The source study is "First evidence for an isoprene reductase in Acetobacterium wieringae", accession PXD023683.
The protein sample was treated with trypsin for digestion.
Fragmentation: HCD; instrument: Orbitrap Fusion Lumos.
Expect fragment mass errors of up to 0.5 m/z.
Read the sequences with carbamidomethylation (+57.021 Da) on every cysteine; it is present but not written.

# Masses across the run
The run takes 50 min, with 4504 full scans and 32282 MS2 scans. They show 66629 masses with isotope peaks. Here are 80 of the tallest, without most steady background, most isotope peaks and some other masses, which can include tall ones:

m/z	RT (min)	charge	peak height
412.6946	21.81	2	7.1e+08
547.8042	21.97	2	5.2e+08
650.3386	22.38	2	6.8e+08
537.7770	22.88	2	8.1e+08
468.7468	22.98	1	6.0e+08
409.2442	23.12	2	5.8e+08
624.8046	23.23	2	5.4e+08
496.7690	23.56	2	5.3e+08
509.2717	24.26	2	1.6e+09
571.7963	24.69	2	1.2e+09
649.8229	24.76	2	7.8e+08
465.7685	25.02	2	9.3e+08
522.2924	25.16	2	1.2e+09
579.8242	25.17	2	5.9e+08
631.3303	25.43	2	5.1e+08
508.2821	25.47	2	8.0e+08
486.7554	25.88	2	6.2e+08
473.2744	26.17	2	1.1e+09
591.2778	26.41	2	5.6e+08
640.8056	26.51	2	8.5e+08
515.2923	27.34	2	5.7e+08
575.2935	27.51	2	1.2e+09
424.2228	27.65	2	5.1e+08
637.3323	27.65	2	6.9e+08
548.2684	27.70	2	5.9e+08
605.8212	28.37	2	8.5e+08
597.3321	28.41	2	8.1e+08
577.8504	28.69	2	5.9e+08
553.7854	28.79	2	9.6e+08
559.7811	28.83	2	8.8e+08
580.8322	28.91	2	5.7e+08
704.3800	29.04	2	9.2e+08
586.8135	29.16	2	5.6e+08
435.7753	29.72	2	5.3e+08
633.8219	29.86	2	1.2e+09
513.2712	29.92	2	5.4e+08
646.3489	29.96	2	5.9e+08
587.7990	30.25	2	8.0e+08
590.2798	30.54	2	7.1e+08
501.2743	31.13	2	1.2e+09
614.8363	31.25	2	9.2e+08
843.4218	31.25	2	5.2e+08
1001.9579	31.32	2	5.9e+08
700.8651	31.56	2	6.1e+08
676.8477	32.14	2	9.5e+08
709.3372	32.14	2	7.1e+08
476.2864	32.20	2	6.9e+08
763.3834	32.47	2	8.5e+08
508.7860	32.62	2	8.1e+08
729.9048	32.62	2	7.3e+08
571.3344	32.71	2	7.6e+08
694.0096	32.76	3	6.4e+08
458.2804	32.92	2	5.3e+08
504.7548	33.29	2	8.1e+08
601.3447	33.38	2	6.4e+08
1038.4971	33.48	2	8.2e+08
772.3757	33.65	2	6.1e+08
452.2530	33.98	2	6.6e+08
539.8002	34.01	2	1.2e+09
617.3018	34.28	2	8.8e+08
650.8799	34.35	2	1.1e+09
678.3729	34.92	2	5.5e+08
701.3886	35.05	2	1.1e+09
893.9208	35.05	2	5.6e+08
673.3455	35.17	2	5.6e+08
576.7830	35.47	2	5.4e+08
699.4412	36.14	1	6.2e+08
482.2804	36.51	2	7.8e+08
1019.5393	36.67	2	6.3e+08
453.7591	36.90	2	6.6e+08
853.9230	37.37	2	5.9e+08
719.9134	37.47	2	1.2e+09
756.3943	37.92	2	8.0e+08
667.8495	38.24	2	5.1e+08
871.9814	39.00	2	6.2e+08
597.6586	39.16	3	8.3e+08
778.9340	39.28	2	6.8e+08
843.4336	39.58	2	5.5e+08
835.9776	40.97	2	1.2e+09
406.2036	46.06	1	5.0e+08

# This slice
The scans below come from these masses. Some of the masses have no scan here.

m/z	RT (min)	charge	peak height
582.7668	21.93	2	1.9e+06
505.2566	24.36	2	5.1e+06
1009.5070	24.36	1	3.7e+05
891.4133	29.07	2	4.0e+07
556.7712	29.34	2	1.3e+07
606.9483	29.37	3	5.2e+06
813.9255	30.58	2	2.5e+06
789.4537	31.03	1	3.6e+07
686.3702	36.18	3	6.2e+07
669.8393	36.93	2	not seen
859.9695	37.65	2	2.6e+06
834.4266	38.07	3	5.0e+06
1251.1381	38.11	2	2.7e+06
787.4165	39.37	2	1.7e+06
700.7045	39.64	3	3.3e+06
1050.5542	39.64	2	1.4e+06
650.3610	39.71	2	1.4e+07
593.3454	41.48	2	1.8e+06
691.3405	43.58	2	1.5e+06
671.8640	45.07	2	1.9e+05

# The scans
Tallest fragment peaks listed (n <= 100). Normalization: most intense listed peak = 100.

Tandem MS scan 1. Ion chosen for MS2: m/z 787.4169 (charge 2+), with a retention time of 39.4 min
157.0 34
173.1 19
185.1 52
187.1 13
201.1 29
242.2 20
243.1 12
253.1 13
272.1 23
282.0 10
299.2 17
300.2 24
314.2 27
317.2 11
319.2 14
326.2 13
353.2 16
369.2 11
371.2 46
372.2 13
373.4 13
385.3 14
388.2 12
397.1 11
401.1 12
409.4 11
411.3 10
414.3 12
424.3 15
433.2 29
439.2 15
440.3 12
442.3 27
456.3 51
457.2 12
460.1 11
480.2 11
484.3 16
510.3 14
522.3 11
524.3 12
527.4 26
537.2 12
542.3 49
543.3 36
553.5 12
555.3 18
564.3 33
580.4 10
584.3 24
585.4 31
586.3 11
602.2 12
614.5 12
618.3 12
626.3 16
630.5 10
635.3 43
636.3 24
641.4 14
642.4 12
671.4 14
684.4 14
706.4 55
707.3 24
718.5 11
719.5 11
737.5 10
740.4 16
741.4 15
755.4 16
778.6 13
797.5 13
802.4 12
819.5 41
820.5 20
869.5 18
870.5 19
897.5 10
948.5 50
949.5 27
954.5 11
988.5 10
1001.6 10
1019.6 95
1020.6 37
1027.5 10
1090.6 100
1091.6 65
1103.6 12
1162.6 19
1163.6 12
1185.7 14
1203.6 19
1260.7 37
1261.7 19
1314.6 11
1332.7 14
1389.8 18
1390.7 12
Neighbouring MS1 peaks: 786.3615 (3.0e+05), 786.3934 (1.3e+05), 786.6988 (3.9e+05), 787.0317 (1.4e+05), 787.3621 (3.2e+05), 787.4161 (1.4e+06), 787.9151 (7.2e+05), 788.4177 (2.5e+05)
Peak identities:
  157.0 a2
  185.1 b2
  314.2 b3
  319.2 y3
  353.2 b4-H2O
  371.2 b4
  372.2 b4 iso1
  433.2 y4
  456.3 a5
  484.3 b5
  510.3 y10^2+
  527.4 a6
  555.3 b6
  564.3 y5
  626.3 b7
  635.3 y6
  706.4 y7
  707.3 y7 iso1
  737.5 b8-H2O
  755.4 b8
  778.6 prec-H2O^2+
  819.5 y8
  820.5 y8 iso1
  948.5 y9
  949.5 y9 iso1
  1001.6 y10-H2O
  1019.6 y10
  1020.6 y10 iso1
  1090.6 y11
  1091.6 y11 iso1
  1185.7 y12-H2O
  1203.6 y12
  1260.7 y13
  1261.7 y13 iso1
  1389.8 y14
  1390.7 y14 iso1
Top candidate: ALEGLAAELAAMNATK (99%)

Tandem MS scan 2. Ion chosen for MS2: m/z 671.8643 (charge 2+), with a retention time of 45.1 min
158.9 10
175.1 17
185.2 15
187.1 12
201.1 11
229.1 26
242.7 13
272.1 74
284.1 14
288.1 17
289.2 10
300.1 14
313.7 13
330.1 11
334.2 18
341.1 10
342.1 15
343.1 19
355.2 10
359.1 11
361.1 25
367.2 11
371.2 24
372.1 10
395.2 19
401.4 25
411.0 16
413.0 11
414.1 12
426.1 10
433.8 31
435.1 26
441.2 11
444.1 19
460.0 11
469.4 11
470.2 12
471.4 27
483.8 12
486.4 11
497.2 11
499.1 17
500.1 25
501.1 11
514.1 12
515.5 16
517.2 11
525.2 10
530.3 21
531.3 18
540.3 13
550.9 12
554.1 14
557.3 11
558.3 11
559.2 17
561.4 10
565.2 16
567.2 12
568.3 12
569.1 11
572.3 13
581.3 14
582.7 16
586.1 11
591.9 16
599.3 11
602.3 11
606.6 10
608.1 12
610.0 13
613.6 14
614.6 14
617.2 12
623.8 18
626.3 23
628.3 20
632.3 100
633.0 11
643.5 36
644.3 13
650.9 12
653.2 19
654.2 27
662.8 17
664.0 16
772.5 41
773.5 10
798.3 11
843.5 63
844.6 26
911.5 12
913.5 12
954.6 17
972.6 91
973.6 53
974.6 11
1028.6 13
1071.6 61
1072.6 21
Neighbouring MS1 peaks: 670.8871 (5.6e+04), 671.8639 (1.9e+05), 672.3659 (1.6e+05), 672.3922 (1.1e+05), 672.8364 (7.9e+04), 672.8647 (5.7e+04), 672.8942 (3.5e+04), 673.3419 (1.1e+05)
Peak identities:
  175.1 y1
  272.1 b2
  288.1 y2
  371.2 b3
  401.4 y3
  530.3 y4
  643.5 y5
  644.3 y5 iso1
  662.8 prec-H2O^2+
  772.5 y6
  773.5 y6 iso1
  843.5 y7
  844.6 y7 iso1
  972.6 y8
  973.6 y8 iso1
  1071.6 y9
  1072.6 y9 iso1
Top candidate: [+43.0058]-DIVEAEIEILR (90%)

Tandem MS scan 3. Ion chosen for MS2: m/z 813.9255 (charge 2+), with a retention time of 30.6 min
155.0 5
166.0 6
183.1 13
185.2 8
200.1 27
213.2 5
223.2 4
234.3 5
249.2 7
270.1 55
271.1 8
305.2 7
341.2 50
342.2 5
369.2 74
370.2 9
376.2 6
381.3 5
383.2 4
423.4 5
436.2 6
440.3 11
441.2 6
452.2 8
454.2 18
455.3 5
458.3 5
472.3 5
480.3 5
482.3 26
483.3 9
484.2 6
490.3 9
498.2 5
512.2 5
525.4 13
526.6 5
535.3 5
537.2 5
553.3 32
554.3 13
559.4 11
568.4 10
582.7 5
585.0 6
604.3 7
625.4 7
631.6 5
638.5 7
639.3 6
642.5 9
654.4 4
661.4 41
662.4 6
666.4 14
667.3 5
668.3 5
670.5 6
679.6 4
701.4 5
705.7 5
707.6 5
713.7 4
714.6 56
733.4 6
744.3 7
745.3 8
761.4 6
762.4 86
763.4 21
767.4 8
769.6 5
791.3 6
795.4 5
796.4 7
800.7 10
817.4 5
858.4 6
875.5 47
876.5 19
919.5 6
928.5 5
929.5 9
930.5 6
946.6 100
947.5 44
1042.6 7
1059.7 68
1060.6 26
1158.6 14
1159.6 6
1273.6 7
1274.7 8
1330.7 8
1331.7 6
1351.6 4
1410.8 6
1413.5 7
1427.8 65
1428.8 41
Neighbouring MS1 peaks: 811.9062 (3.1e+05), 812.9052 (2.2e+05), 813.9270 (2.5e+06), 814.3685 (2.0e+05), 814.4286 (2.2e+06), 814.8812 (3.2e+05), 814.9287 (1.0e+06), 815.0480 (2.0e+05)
Peak identities:
  183.1 b2-NH3
  200.1 b2
  234.3 y2
  305.2 y3
  376.2 y4
  452.2 b5-NH3
  472.3 y5-H2O
  490.3 y5
  568.4 b6
  604.3 y6
  661.4 y7
  662.4 y7 iso1
  714.6 y15^2+
  744.3 y8-H2O
  745.3 y8-NH3
  762.4 y8
  763.4 y8 iso1
  858.4 y9-NH3
  875.5 y9
  876.5 y9 iso1
  928.5 y10-H2O
  929.5 y10-NH3
  930.5 y10-NH3 iso1
  946.6 y10
  947.5 y10 iso1
  1042.6 y11-NH3
  1059.7 y11
  1060.6 y11 iso1
  1158.6 y12
  1159.6 y12 iso1
  1273.6 y13
  1330.7 y14
  1331.7 y14 iso1
  1410.8 y15-NH3
  1427.8 y15
  1428.8 y15 iso1
Top candidate: AQPGDVIAITGNNAASK (99%)

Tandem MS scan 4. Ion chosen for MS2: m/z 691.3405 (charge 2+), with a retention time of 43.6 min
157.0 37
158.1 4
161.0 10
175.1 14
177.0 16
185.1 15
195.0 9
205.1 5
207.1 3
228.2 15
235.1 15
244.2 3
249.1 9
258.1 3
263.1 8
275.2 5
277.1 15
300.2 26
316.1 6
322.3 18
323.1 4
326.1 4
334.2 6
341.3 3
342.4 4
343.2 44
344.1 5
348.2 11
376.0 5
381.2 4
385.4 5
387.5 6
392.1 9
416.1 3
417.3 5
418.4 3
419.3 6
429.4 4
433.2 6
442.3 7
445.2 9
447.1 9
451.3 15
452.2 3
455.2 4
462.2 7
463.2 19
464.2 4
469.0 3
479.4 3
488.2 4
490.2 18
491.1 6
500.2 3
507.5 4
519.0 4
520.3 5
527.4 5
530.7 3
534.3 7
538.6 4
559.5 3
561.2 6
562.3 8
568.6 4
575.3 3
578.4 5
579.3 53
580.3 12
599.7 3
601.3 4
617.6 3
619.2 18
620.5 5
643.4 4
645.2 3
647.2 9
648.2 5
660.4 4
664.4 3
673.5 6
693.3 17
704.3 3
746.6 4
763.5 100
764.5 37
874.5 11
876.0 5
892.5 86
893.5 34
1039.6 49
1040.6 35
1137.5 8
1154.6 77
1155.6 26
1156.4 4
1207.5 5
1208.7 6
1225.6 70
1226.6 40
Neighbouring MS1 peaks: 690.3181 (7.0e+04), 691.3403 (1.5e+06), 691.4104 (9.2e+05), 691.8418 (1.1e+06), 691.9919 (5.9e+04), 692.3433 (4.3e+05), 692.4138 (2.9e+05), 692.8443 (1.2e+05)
Peak identities:
  157.0 b1
  175.1 y1
  228.2 b2
  322.3 y2
  343.2 b3
  433.2 y3-H2O
  447.1 y7^2+
  451.3 y3
  452.2 y3 iso1
  462.2 a4
  490.2 b4
  491.1 b4 iso1
  561.2 y4-H2O
  562.3 y4-NH3
  579.3 y4
  580.3 y4 iso1
  601.3 b5-H2O
  619.2 b5
  763.5 y6
  764.5 y6 iso1
  874.5 y7-H2O
  892.5 y7
  893.5 y7 iso1
  1039.6 y8
  1040.6 y8 iso1
  1137.5 y9-NH3
  1154.6 y9
  1155.6 y9 iso1
  1208.7 y10-NH3
  1225.6 y10
  1226.6 y10 iso1
Top candidate: [+43.0058]-LADFEAIQEFR (90%)

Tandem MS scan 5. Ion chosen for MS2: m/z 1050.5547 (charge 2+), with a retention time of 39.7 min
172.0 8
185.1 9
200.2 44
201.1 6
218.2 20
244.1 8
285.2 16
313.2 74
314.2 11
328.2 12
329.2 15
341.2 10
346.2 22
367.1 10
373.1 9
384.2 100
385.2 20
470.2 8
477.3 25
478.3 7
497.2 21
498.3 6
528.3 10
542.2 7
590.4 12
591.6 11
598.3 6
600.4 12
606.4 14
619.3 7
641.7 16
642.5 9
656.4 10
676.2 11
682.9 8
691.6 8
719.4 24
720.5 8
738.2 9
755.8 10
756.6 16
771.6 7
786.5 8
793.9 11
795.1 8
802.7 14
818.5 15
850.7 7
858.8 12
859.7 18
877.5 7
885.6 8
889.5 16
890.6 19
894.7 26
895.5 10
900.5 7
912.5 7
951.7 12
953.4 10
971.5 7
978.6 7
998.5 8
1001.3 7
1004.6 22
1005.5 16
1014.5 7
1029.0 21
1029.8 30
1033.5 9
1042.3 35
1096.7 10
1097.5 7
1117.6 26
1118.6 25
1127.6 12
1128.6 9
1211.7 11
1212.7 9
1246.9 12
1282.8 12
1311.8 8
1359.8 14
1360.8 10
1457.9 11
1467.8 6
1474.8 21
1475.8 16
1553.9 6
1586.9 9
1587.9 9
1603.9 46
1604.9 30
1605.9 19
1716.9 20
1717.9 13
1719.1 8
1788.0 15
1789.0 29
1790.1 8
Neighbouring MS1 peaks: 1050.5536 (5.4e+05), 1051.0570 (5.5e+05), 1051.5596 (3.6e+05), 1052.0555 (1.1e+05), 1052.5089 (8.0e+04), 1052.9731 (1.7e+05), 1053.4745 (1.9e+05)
Peak identities:
  200.2 b2
  218.2 y2
  285.2 a3
  313.2 b3
  328.2 y3-H2O
  329.2 y3-NH3
  346.2 y3
  384.2 b4
  385.2 b4 iso1
  477.3 y4
  478.3 y4 iso1
  497.2 b5
  498.3 b5 iso1
  590.4 y5
  598.3 a6
  606.4 b11^2+
  691.6 b13^2+
  719.4 y6
  720.5 y6 iso1
  738.2 y13^2+
  802.7 y14^2+
  818.5 y7
  889.5 y8
  894.7 y16^2+
  1004.6 y9
  1005.5 y9 iso1
  1096.7 b10
  1097.5 b10 iso1
  1117.6 y10
  1211.7 b11
  1212.7 b11 iso1
  1282.8 b12
  1359.8 y12
  1360.8 y12 iso1
  1474.8 y13
  1475.8 y13 iso1
  1603.9 y14
  1604.9 y14 iso1
  1716.9 y15
  1717.9 y15 iso1
  1788.0 y16
Top candidate: [+43.0058]-GVIAIEDNKLDAVELMQAK (90%)

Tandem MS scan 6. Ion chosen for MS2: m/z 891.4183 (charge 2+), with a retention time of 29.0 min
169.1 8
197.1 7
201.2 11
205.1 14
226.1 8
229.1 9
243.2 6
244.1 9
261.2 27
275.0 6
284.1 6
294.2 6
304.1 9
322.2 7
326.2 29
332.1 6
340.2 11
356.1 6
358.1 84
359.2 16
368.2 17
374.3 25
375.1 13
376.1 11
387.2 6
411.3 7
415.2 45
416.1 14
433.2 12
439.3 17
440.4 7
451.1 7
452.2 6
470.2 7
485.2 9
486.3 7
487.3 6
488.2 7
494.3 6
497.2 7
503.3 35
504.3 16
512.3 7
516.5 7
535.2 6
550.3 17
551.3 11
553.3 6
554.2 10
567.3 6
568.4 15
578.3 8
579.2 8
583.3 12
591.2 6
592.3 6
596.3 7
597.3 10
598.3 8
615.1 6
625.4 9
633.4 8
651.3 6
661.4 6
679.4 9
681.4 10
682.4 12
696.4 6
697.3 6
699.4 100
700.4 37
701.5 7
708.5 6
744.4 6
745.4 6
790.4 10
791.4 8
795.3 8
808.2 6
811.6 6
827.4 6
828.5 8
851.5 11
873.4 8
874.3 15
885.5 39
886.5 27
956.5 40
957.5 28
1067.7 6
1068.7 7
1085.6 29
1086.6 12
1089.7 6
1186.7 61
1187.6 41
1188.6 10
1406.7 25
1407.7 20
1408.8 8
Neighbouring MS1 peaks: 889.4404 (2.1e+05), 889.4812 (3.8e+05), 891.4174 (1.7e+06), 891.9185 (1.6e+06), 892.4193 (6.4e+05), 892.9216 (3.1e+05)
Peak identities:
  201.2 a2
  229.1 b2
  243.2 y2-H2O
  244.1 y2-NH3
  261.2 y2
  358.1 b3-H2O
  359.2 b3-H2O iso1
  374.3 y3
  415.2 b4-H2O
  416.1 b4-H2O iso1
  433.2 b4
  503.3 y4
  578.3 b5-H2O
  596.3 b5
  679.4 b6-H2O
  681.4 y6-H2O
  682.4 y6-NH3
  699.4 y6
  700.4 y6 iso1
  828.5 y7
  885.5 y8
  886.5 y8 iso1
  956.5 y9
  957.5 y9 iso1
  1067.7 y10-H2O
  1085.6 y10
  1086.6 y10 iso1
  1186.7 y11
  1187.6 y11 iso1
  1406.7 y13
  1407.7 y13 iso1
Top candidate: EVM[+15.9949]GYTEAGEPVEINK (99%)

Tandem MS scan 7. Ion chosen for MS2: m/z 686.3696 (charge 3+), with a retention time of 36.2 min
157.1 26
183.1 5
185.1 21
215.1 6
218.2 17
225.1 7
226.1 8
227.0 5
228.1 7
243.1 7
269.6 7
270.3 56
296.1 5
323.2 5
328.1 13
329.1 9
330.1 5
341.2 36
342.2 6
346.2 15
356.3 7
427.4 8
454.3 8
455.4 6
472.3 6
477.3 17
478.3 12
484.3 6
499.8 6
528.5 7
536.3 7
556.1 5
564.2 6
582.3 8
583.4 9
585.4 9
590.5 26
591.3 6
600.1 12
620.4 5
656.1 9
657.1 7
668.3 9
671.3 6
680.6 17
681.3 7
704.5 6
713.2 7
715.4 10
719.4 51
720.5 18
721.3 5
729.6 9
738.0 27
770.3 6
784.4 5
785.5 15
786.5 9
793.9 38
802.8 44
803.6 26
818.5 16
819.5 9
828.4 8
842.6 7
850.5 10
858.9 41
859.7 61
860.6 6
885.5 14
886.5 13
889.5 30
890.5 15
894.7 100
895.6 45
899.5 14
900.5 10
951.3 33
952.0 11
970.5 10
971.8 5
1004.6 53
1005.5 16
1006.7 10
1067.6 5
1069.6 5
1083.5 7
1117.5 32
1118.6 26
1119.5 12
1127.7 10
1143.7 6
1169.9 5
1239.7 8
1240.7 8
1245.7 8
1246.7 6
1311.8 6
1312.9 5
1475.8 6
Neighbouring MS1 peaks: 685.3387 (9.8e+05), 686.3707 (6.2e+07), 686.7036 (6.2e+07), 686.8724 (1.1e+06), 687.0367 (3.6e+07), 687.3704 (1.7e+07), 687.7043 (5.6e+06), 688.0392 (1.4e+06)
Against scan 5, this peptide measures about 43.01 Da lighter. The peaks in common include scan 5's y6, y7, y8, y9, y10, y13^2+, y14^2+ and y16^2+. Shifted by that mass: that scan's b2 to 157.1, b3 to 270.3, b4 to 341.2, b5 to 454.3, b12 to 1239.7.
Peak identities:
  157.1 b2
  218.2 y2
  270.3 b3
  323.2 b4-H2O
  341.2 b4
  346.2 y3
  454.3 b5
  477.3 y4
  583.4 b6
  590.5 y5
  591.3 y5 iso1
  620.4 b12^2+
  719.4 y6
  720.5 y6 iso1
  738.0 y13^2+
  802.8 y14^2+
  818.5 y7
  819.5 y7 iso1
  858.9 y15^2+
  885.5 y16-H2O^2+
  889.5 y8
  890.5 y8 iso1
  894.7 y16^2+
  951.3 y17^2+
  1004.6 y9
  1005.5 y9 iso1
  1117.5 y10
  1118.6 y10 iso1
  1239.7 b12
  1245.7 y11
  1246.7 y11 iso1
Top candidate: GVIAIEDNKLDAVELMQAK (99%)

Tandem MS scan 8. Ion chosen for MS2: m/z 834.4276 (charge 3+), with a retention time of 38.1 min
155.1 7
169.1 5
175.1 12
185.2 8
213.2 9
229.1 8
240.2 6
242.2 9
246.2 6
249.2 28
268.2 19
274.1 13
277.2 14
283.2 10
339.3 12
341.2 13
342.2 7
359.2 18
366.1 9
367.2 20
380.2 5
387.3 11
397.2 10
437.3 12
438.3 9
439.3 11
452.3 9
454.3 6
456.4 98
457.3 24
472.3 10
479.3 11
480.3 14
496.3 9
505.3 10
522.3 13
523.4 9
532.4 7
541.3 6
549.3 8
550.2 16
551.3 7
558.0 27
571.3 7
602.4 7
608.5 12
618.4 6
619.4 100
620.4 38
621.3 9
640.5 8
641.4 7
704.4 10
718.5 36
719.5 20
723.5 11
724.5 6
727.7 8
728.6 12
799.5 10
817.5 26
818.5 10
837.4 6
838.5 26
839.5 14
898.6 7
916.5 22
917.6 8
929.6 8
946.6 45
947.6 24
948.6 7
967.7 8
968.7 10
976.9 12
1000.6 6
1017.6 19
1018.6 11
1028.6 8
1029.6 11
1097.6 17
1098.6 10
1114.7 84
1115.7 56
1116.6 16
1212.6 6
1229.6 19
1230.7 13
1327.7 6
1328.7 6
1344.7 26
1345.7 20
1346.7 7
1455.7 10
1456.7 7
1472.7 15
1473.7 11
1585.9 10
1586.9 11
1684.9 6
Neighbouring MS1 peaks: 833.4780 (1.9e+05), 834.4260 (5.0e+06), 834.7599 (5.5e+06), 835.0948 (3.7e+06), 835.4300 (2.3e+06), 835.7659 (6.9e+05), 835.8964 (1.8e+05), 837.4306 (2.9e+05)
Peak identities:
  175.1 y1
  229.1 y2-NH3
  240.2 b4^2+
  246.2 y2
  249.2 a2
  277.2 b2
  341.2 y3-H2O
  359.2 y3
  456.4 y4
  457.3 y4 iso1
  479.3 b4
  522.3 a5
  532.4 b5-H2O
  550.2 b5
  551.3 b5 iso1
  558.0 y10^2+
  602.4 y5-NH3
  619.4 y5
  620.4 y5 iso1
  704.4 b7
  718.5 y6
  719.5 y6 iso1
  799.5 b8-H2O
  817.5 b8
  818.5 b8 iso1
  898.6 b9-H2O
  916.5 b9
  917.6 b9 iso1
  929.6 y8-NH3
  946.6 y8
  947.6 y8 iso1
  967.7 y18-H2O^2+
  976.9 y18^2+
  1000.6 y9-NH3
  1017.6 y9
  1018.6 y9 iso1
  1029.6 b10
  1097.6 y10-NH3
  1098.6 y10-NH3 iso1
  1114.7 y10
  1115.7 y10 iso1
  1212.6 y11-NH3
  1229.6 y11
  1230.7 y11 iso1
  1327.7 y12-NH3
  1328.7 y12-NH3 iso1
  1344.7 y12
  1345.7 y12 iso1
  1455.7 y13-NH3
  1456.7 y13-NH3 iso1
  1472.7 y13
  1473.7 y13 iso1
  1585.9 y14
  1586.9 y14 iso1
  1684.9 y15
Top candidate: LYSDAPGIVLQDDPANNVYPLAR (99%)

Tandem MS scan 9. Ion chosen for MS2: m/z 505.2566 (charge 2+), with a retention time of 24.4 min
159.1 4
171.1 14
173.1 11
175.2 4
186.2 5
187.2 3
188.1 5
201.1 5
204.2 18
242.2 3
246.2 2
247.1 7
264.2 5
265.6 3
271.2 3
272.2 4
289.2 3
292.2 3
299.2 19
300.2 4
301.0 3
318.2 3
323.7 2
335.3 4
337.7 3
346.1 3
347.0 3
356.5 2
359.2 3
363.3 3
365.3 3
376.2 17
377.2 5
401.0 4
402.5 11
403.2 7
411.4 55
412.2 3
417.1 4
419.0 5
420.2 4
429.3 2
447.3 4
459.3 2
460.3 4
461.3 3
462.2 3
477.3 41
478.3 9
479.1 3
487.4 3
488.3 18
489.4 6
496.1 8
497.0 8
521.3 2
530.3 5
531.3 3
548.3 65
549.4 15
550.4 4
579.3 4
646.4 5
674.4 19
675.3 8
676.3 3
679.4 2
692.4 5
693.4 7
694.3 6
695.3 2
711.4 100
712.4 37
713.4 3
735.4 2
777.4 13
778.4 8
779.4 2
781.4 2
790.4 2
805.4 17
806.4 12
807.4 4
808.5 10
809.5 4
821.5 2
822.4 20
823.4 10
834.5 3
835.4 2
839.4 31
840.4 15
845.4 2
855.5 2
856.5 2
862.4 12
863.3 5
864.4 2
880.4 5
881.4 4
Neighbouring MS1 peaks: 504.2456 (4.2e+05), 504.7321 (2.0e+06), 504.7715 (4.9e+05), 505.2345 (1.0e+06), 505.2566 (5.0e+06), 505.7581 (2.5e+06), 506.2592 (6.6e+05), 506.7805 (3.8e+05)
Peak identities:
  171.1 b2
  175.2 y1
  272.2 y2-NH3
  289.2 y2
  299.2 b3
  359.2 y3-NH3
  376.2 y3
  377.2 y3 iso1
  411.4 y7-H2O^2+
  459.3 y4-H2O
  460.3 y4-NH3
  462.2 b4
  477.3 y4
  478.3 y4 iso1
  496.1 prec-H2O^2+
  530.3 y5-H2O
  548.3 y5
  549.4 y5 iso1
  711.4 y6
  712.4 y6 iso1
  822.4 y7-NH3
  823.4 y7-NH3 iso1
  839.4 y7
  840.4 y7 iso1
Top candidate: GLQYATSNR (99%)

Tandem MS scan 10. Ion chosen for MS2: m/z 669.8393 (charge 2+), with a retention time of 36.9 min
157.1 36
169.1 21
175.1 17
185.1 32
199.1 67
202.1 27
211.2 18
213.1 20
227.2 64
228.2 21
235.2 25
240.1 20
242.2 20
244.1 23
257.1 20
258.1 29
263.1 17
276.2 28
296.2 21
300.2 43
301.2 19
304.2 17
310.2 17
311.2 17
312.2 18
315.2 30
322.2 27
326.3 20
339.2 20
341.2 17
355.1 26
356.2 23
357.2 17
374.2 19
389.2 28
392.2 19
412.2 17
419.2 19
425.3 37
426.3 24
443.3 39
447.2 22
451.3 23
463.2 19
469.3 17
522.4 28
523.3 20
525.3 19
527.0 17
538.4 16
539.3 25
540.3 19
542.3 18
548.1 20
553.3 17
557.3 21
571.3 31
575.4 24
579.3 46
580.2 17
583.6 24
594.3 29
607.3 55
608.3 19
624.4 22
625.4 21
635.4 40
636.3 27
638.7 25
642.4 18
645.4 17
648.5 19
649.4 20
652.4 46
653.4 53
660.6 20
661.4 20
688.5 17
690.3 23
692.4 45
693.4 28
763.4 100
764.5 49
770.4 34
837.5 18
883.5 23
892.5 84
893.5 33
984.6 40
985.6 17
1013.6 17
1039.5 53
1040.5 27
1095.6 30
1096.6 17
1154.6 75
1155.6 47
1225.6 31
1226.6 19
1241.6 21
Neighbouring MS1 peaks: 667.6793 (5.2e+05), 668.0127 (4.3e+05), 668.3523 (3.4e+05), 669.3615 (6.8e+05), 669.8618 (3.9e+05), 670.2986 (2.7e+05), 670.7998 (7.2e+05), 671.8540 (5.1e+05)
Against scan 4, the neutral mass is about 43.00 Da lighter. The peaks in common include that scan's y2, y3, y4, y6, y7, y8, y9 and y10. Shifted by that mass: scan 4's b2 to 185.1, b3 to 300.2, b4 to 447.2.
Peak identities:
  157.1 a2 or y1-H2O
  175.1 y1
  185.1 b2
  300.2 b3
  304.2 y2-H2O
  322.2 y2
  419.2 a4
  447.2 b4
  451.3 y3
  579.3 y4
  580.2 y4 iso1
  692.4 y5
  763.4 y6
  764.5 y6 iso1
  892.5 y7
  893.5 y7 iso1
  1039.5 y8
  1040.5 y8 iso1
  1154.6 y9
  1155.6 y9 iso1
  1225.6 y10
  1226.6 y10 iso1
Top candidate: LADFEAIQEFR (99%)

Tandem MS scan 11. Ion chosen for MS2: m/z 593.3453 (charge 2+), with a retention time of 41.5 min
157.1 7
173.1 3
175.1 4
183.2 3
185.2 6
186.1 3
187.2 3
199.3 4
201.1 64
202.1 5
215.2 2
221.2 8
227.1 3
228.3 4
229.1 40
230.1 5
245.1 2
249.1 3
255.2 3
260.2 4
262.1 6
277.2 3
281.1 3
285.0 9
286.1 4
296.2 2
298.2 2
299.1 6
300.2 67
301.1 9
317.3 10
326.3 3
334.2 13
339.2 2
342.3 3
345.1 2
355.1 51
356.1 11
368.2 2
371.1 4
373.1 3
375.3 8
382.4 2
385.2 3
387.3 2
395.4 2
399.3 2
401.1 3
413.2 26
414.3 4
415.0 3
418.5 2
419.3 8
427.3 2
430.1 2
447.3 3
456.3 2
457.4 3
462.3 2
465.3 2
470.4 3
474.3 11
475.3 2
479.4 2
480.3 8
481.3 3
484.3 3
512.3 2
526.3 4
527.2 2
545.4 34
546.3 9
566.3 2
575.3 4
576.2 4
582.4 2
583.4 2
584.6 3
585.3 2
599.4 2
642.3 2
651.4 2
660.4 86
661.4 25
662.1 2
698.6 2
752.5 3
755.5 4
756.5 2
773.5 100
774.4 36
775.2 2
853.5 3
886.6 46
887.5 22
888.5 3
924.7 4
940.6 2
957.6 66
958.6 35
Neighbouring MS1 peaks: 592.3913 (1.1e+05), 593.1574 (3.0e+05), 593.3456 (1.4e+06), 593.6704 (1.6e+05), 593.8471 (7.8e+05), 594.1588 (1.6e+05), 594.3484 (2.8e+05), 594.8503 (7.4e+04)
Peak identities:
  175.1 y1
  201.1 a2
  229.1 b2
  262.1 y2
  300.2 b3
  375.3 y3
  385.2 a4
  413.2 b4
  414.3 b4 iso1
  456.3 y4-H2O
  474.3 y4
  475.3 y4 iso1
  526.3 b5
  545.4 y5
  546.3 y5 iso1
  660.4 y6
  661.4 y6 iso1
  755.5 y7-H2O
  773.5 y7
  774.4 y7 iso1
  886.6 y8
  887.5 y8 iso1
  924.7 b9
  957.6 y9
  958.6 y9 iso1
Top candidate: DIALIDAVISR (99%)

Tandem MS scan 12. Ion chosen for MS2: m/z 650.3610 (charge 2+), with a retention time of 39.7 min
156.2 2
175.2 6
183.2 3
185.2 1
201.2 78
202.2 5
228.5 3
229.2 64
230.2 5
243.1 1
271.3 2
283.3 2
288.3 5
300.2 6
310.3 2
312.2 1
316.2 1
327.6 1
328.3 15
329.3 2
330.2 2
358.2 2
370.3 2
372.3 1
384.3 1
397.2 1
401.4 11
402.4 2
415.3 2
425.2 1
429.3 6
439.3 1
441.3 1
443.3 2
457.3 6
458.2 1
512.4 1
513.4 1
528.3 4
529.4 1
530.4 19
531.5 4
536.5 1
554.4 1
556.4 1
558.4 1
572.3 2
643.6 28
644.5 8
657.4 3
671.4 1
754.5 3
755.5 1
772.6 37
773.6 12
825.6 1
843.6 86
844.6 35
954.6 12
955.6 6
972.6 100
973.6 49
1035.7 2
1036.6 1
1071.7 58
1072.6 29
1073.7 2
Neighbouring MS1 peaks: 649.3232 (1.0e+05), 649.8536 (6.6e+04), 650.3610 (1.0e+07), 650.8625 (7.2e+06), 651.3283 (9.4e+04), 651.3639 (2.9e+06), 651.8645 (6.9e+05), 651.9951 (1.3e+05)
Relative to scan 2, the neutral mass is about 43.01 Da lighter. The peaks in common include scan 2's y2, y3, y4, y5, y6, y7, y8 and y9. Shifted by that mass: that scan's b2 to 229.2, b3 to 328.3.
Peak identities:
  175.2 y1
  201.2 a2
  229.2 b2
  288.3 y2
  300.2 a3
  328.3 b3
  401.4 y3
  402.4 y3 iso1
  429.3 a4
  457.3 b4
  458.2 b4 iso1
  528.3 b5
  529.4 b5 iso1
  530.4 y4
  531.5 y4 iso1
  643.6 y5
  644.5 y5 iso1
  657.4 b6
  754.5 y6-H2O
  772.6 y6
  773.6 y6 iso1
  843.6 y7
  844.6 y7 iso1
  954.6 y8-H2O
  972.6 y8
  973.6 y8 iso1
  1071.7 y9
  1072.6 y9 iso1
Top candidate: DIVEAEIEILR (99%)

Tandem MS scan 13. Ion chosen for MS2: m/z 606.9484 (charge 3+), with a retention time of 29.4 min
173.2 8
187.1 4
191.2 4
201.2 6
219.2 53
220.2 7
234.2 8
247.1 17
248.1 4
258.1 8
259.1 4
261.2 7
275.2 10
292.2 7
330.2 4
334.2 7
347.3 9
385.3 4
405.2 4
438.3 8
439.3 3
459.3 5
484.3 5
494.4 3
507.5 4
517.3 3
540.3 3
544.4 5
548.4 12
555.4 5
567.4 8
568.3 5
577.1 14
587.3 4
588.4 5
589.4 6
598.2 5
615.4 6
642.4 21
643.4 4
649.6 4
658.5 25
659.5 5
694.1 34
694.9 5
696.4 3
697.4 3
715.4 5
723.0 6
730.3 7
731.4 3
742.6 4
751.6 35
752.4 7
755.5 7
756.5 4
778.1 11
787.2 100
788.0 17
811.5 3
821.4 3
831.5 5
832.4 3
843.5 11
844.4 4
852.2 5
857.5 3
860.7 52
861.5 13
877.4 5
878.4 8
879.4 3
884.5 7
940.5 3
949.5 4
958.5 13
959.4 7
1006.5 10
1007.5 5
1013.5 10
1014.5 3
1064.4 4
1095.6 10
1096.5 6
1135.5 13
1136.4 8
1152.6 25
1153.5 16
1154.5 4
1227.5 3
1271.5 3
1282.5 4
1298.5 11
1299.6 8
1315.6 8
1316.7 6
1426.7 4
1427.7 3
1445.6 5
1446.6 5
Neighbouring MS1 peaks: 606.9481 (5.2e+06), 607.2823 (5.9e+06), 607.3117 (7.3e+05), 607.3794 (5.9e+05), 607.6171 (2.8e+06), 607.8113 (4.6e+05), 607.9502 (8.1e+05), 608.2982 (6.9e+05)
Peak identities:
  219.2 a2
  247.1 b2
  275.2 y2
  438.3 y3
  439.3 y3 iso1
  548.4 y8^2+
  567.4 y4
  577.1 y9^2+
  658.5 y10^2+
  694.1 y11^2+
  696.4 y5
  751.6 y12^2+
  778.1 y13-H2O^2+
  787.2 y13^2+
  843.5 y6
  844.4 y6 iso1
  860.7 y14^2+
  940.5 y7-H2O
  958.5 y7
  959.4 y7 iso1
  1095.6 y8
  1096.5 y8 iso1
  1135.5 y9-NH3
  1136.4 y9-NH3 iso1
  1152.6 y9
  1153.5 y9 iso1
  1315.6 y10
  1316.7 y10 iso1
Top candidate: VFADAYGHDFEEYKK (99%)

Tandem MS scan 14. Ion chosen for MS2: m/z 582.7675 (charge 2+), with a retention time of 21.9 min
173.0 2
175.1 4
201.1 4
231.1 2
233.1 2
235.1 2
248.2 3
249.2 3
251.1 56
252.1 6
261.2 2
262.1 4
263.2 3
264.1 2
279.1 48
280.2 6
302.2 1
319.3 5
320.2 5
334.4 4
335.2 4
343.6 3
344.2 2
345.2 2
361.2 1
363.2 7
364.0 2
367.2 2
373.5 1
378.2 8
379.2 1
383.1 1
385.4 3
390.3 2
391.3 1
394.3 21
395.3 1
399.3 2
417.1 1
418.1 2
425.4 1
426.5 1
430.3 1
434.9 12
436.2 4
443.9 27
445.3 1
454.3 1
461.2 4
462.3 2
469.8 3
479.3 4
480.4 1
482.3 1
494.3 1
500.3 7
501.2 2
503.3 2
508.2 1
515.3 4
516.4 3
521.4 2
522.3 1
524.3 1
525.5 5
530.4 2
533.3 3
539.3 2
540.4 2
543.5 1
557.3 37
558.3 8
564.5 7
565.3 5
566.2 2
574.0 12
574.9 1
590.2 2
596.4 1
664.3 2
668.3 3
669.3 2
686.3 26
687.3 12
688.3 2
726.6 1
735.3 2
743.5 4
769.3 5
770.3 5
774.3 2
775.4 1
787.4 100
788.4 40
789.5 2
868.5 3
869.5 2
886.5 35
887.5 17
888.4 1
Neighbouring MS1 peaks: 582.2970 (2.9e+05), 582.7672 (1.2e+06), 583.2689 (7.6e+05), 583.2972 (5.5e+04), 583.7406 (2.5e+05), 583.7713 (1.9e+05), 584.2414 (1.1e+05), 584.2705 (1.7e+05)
Peak identities:
  175.1 y1
  251.1 a2
  262.1 y2
  279.1 b2
  363.2 y3
  364.0 y3 iso1
  378.2 b3
  379.2 b3 iso1
  394.3 y7^2+
  434.9 y8-H2O^2+
  443.9 y8^2+
  461.2 b4-H2O
  462.3 b4-H2O iso1
  479.3 b4
  480.4 b4 iso1
  500.3 y4
  501.2 y4 iso1
  539.3 y5-H2O
  557.3 y5
  558.3 y5 iso1
  574.0 prec-H2O^2+
  668.3 y6-H2O
  686.3 y6
  687.3 y6 iso1
  769.3 y7-H2O
  787.4 y7
  788.4 y7 iso1
  868.5 y8-H2O
  886.5 y8
  887.5 y8 iso1
Top candidate: DYVTEGHTSR (99%)

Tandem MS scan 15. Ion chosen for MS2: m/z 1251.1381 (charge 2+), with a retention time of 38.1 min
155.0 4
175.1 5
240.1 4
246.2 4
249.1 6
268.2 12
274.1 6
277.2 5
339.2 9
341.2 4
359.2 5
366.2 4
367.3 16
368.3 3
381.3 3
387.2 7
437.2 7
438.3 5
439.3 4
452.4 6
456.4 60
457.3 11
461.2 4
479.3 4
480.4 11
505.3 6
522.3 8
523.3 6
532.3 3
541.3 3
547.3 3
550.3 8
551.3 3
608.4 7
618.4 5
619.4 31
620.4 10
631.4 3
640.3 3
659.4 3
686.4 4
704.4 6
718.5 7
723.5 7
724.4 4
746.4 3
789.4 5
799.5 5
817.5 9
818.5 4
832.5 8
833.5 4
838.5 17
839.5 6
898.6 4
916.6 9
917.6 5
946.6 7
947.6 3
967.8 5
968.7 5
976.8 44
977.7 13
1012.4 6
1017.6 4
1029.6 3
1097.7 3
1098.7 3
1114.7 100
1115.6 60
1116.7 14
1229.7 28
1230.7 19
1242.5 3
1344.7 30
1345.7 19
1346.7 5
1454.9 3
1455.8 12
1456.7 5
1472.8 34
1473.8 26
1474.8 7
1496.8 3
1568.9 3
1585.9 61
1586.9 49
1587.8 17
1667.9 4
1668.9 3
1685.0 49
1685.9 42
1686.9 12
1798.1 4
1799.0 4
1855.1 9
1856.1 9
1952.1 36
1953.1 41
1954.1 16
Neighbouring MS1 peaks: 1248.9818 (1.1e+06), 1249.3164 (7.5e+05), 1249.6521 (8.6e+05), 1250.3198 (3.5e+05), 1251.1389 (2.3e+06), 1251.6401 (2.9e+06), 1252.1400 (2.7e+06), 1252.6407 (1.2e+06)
The same neutral mass as scan 8, in a different charge state and at about the same time. Recurring here: scan 8's y9, y10, y11, y12, y13, y14, y15 and y18^2+.
Peak identities:
  175.1 y1
  246.2 y2
  249.1 a2
  277.2 b2
  359.2 y3
  456.4 y4
  457.3 y4 iso1
  461.2 b4-H2O
  479.3 b4
  522.3 a5
  532.3 b5-H2O
  550.3 b5
  551.3 b5 iso1
  619.4 y5
  620.4 y5 iso1
  686.4 b7-H2O
  704.4 b7
  718.5 y6
  789.4 a8
  799.5 b8-H2O
  817.5 b8
  818.5 b8 iso1
  832.5 y7
  833.5 y7 iso1
  898.6 b9-H2O
  916.6 b9
  917.6 b9 iso1
  946.6 y8
  947.6 y8 iso1
  976.8 y18^2+
  1017.6 y9
  1029.6 b10
  1097.7 y10-NH3
  1114.7 y10
  1115.6 y10 iso1
  1229.7 y11
  1230.7 y11 iso1
  1344.7 y12
  1345.7 y12 iso1
  1454.9 y13-H2O
  1455.8 y13-NH3
  1456.7 y13-NH3 iso1
  1472.8 y13
  1473.8 y13 iso1
  1568.9 y14-NH3
  1585.9 y14
  1586.9 y14 iso1
  1667.9 y15-NH3
  1668.9 y15-NH3 iso1
  1685.0 y15
  1685.9 y15 iso1
  1798.1 y16
  1799.0 y16 iso1
  1855.1 y17
  1856.1 y17 iso1
  1952.1 y18
  1953.1 y18 iso1
Top candidate: LYSDAPGIVLQDDPANNVYPLAR (99%)

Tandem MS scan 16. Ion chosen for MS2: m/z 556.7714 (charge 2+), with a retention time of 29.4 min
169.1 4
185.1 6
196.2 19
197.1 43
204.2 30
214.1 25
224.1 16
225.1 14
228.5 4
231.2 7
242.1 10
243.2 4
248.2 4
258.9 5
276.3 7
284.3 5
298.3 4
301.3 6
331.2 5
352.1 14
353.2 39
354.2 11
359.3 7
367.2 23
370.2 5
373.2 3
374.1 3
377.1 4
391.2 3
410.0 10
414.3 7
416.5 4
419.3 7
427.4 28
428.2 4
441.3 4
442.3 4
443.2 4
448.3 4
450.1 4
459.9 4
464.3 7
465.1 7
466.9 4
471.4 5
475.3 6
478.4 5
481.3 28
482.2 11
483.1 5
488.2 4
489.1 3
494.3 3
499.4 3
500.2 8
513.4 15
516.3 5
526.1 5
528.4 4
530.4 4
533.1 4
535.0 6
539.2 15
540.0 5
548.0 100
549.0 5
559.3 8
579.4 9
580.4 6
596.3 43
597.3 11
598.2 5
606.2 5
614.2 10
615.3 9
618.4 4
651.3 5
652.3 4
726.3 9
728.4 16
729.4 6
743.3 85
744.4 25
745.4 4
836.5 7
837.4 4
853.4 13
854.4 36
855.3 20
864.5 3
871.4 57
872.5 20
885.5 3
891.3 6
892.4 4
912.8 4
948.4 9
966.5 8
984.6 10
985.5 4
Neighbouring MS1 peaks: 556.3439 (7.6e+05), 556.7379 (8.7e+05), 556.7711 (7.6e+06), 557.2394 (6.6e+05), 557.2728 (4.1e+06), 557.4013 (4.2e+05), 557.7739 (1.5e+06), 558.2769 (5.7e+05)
Peak identities:
  204.2 y2
  214.1 a2
  224.1 b2-H2O
  242.1 b2
  352.1 b3-H2O
  353.2 b3-NH3
  354.2 b3-NH3 iso1
  367.2 y3
  370.2 b3
  464.3 y4-NH3
  481.3 y4
  482.2 y4 iso1
  500.2 b4-NH3
  548.0 prec-H2O^2+
  579.4 y5-NH3
  596.3 y5
  597.3 y5 iso1
  726.3 y6-NH3
  728.4 b6-H2O
  743.3 y6
  744.4 y6 iso1
  853.4 y7-H2O
  854.4 y7-NH3
  855.3 y7-NH3 iso1
  871.4 y7
  872.5 y7 iso1
  891.3 b7-H2O
  948.4 b8-H2O
  984.6 y8
  985.5 y8 iso1
Top candidate: QLQFDNYGK (99%)

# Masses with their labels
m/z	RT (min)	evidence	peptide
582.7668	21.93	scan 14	DYVTEGHTSR
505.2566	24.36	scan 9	GLQYATSNR
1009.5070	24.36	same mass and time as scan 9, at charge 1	GLQYATSNR
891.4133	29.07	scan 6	EVM[+15.9949]GYTEAGEPVEINK
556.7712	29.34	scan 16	QLQFDNYGK
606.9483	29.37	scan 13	VFADAYGHDFEEYKK
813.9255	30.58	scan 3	AQPGDVIAITGNNAASK
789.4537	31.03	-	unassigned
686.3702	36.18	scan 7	GVIAIEDNKLDAVELMQAK
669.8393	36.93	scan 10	LADFEAIQEFR
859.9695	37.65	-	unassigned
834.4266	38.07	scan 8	LYSDAPGIVLQDDPANNVYPLAR
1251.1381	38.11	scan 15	LYSDAPGIVLQDDPANNVYPLAR
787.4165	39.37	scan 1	ALEGLAAELAAMNATK
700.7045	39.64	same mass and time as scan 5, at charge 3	[+43.0058]-GVIAIEDNKLDAVELMQAK
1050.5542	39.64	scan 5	[+43.0058]-GVIAIEDNKLDAVELMQAK
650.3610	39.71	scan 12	DIVEAEIEILR
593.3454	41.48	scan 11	DIALIDAVISR
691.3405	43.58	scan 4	[+43.0058]-LADFEAIQEFR
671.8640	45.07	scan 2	[+43.0058]-DIVEAEIEILR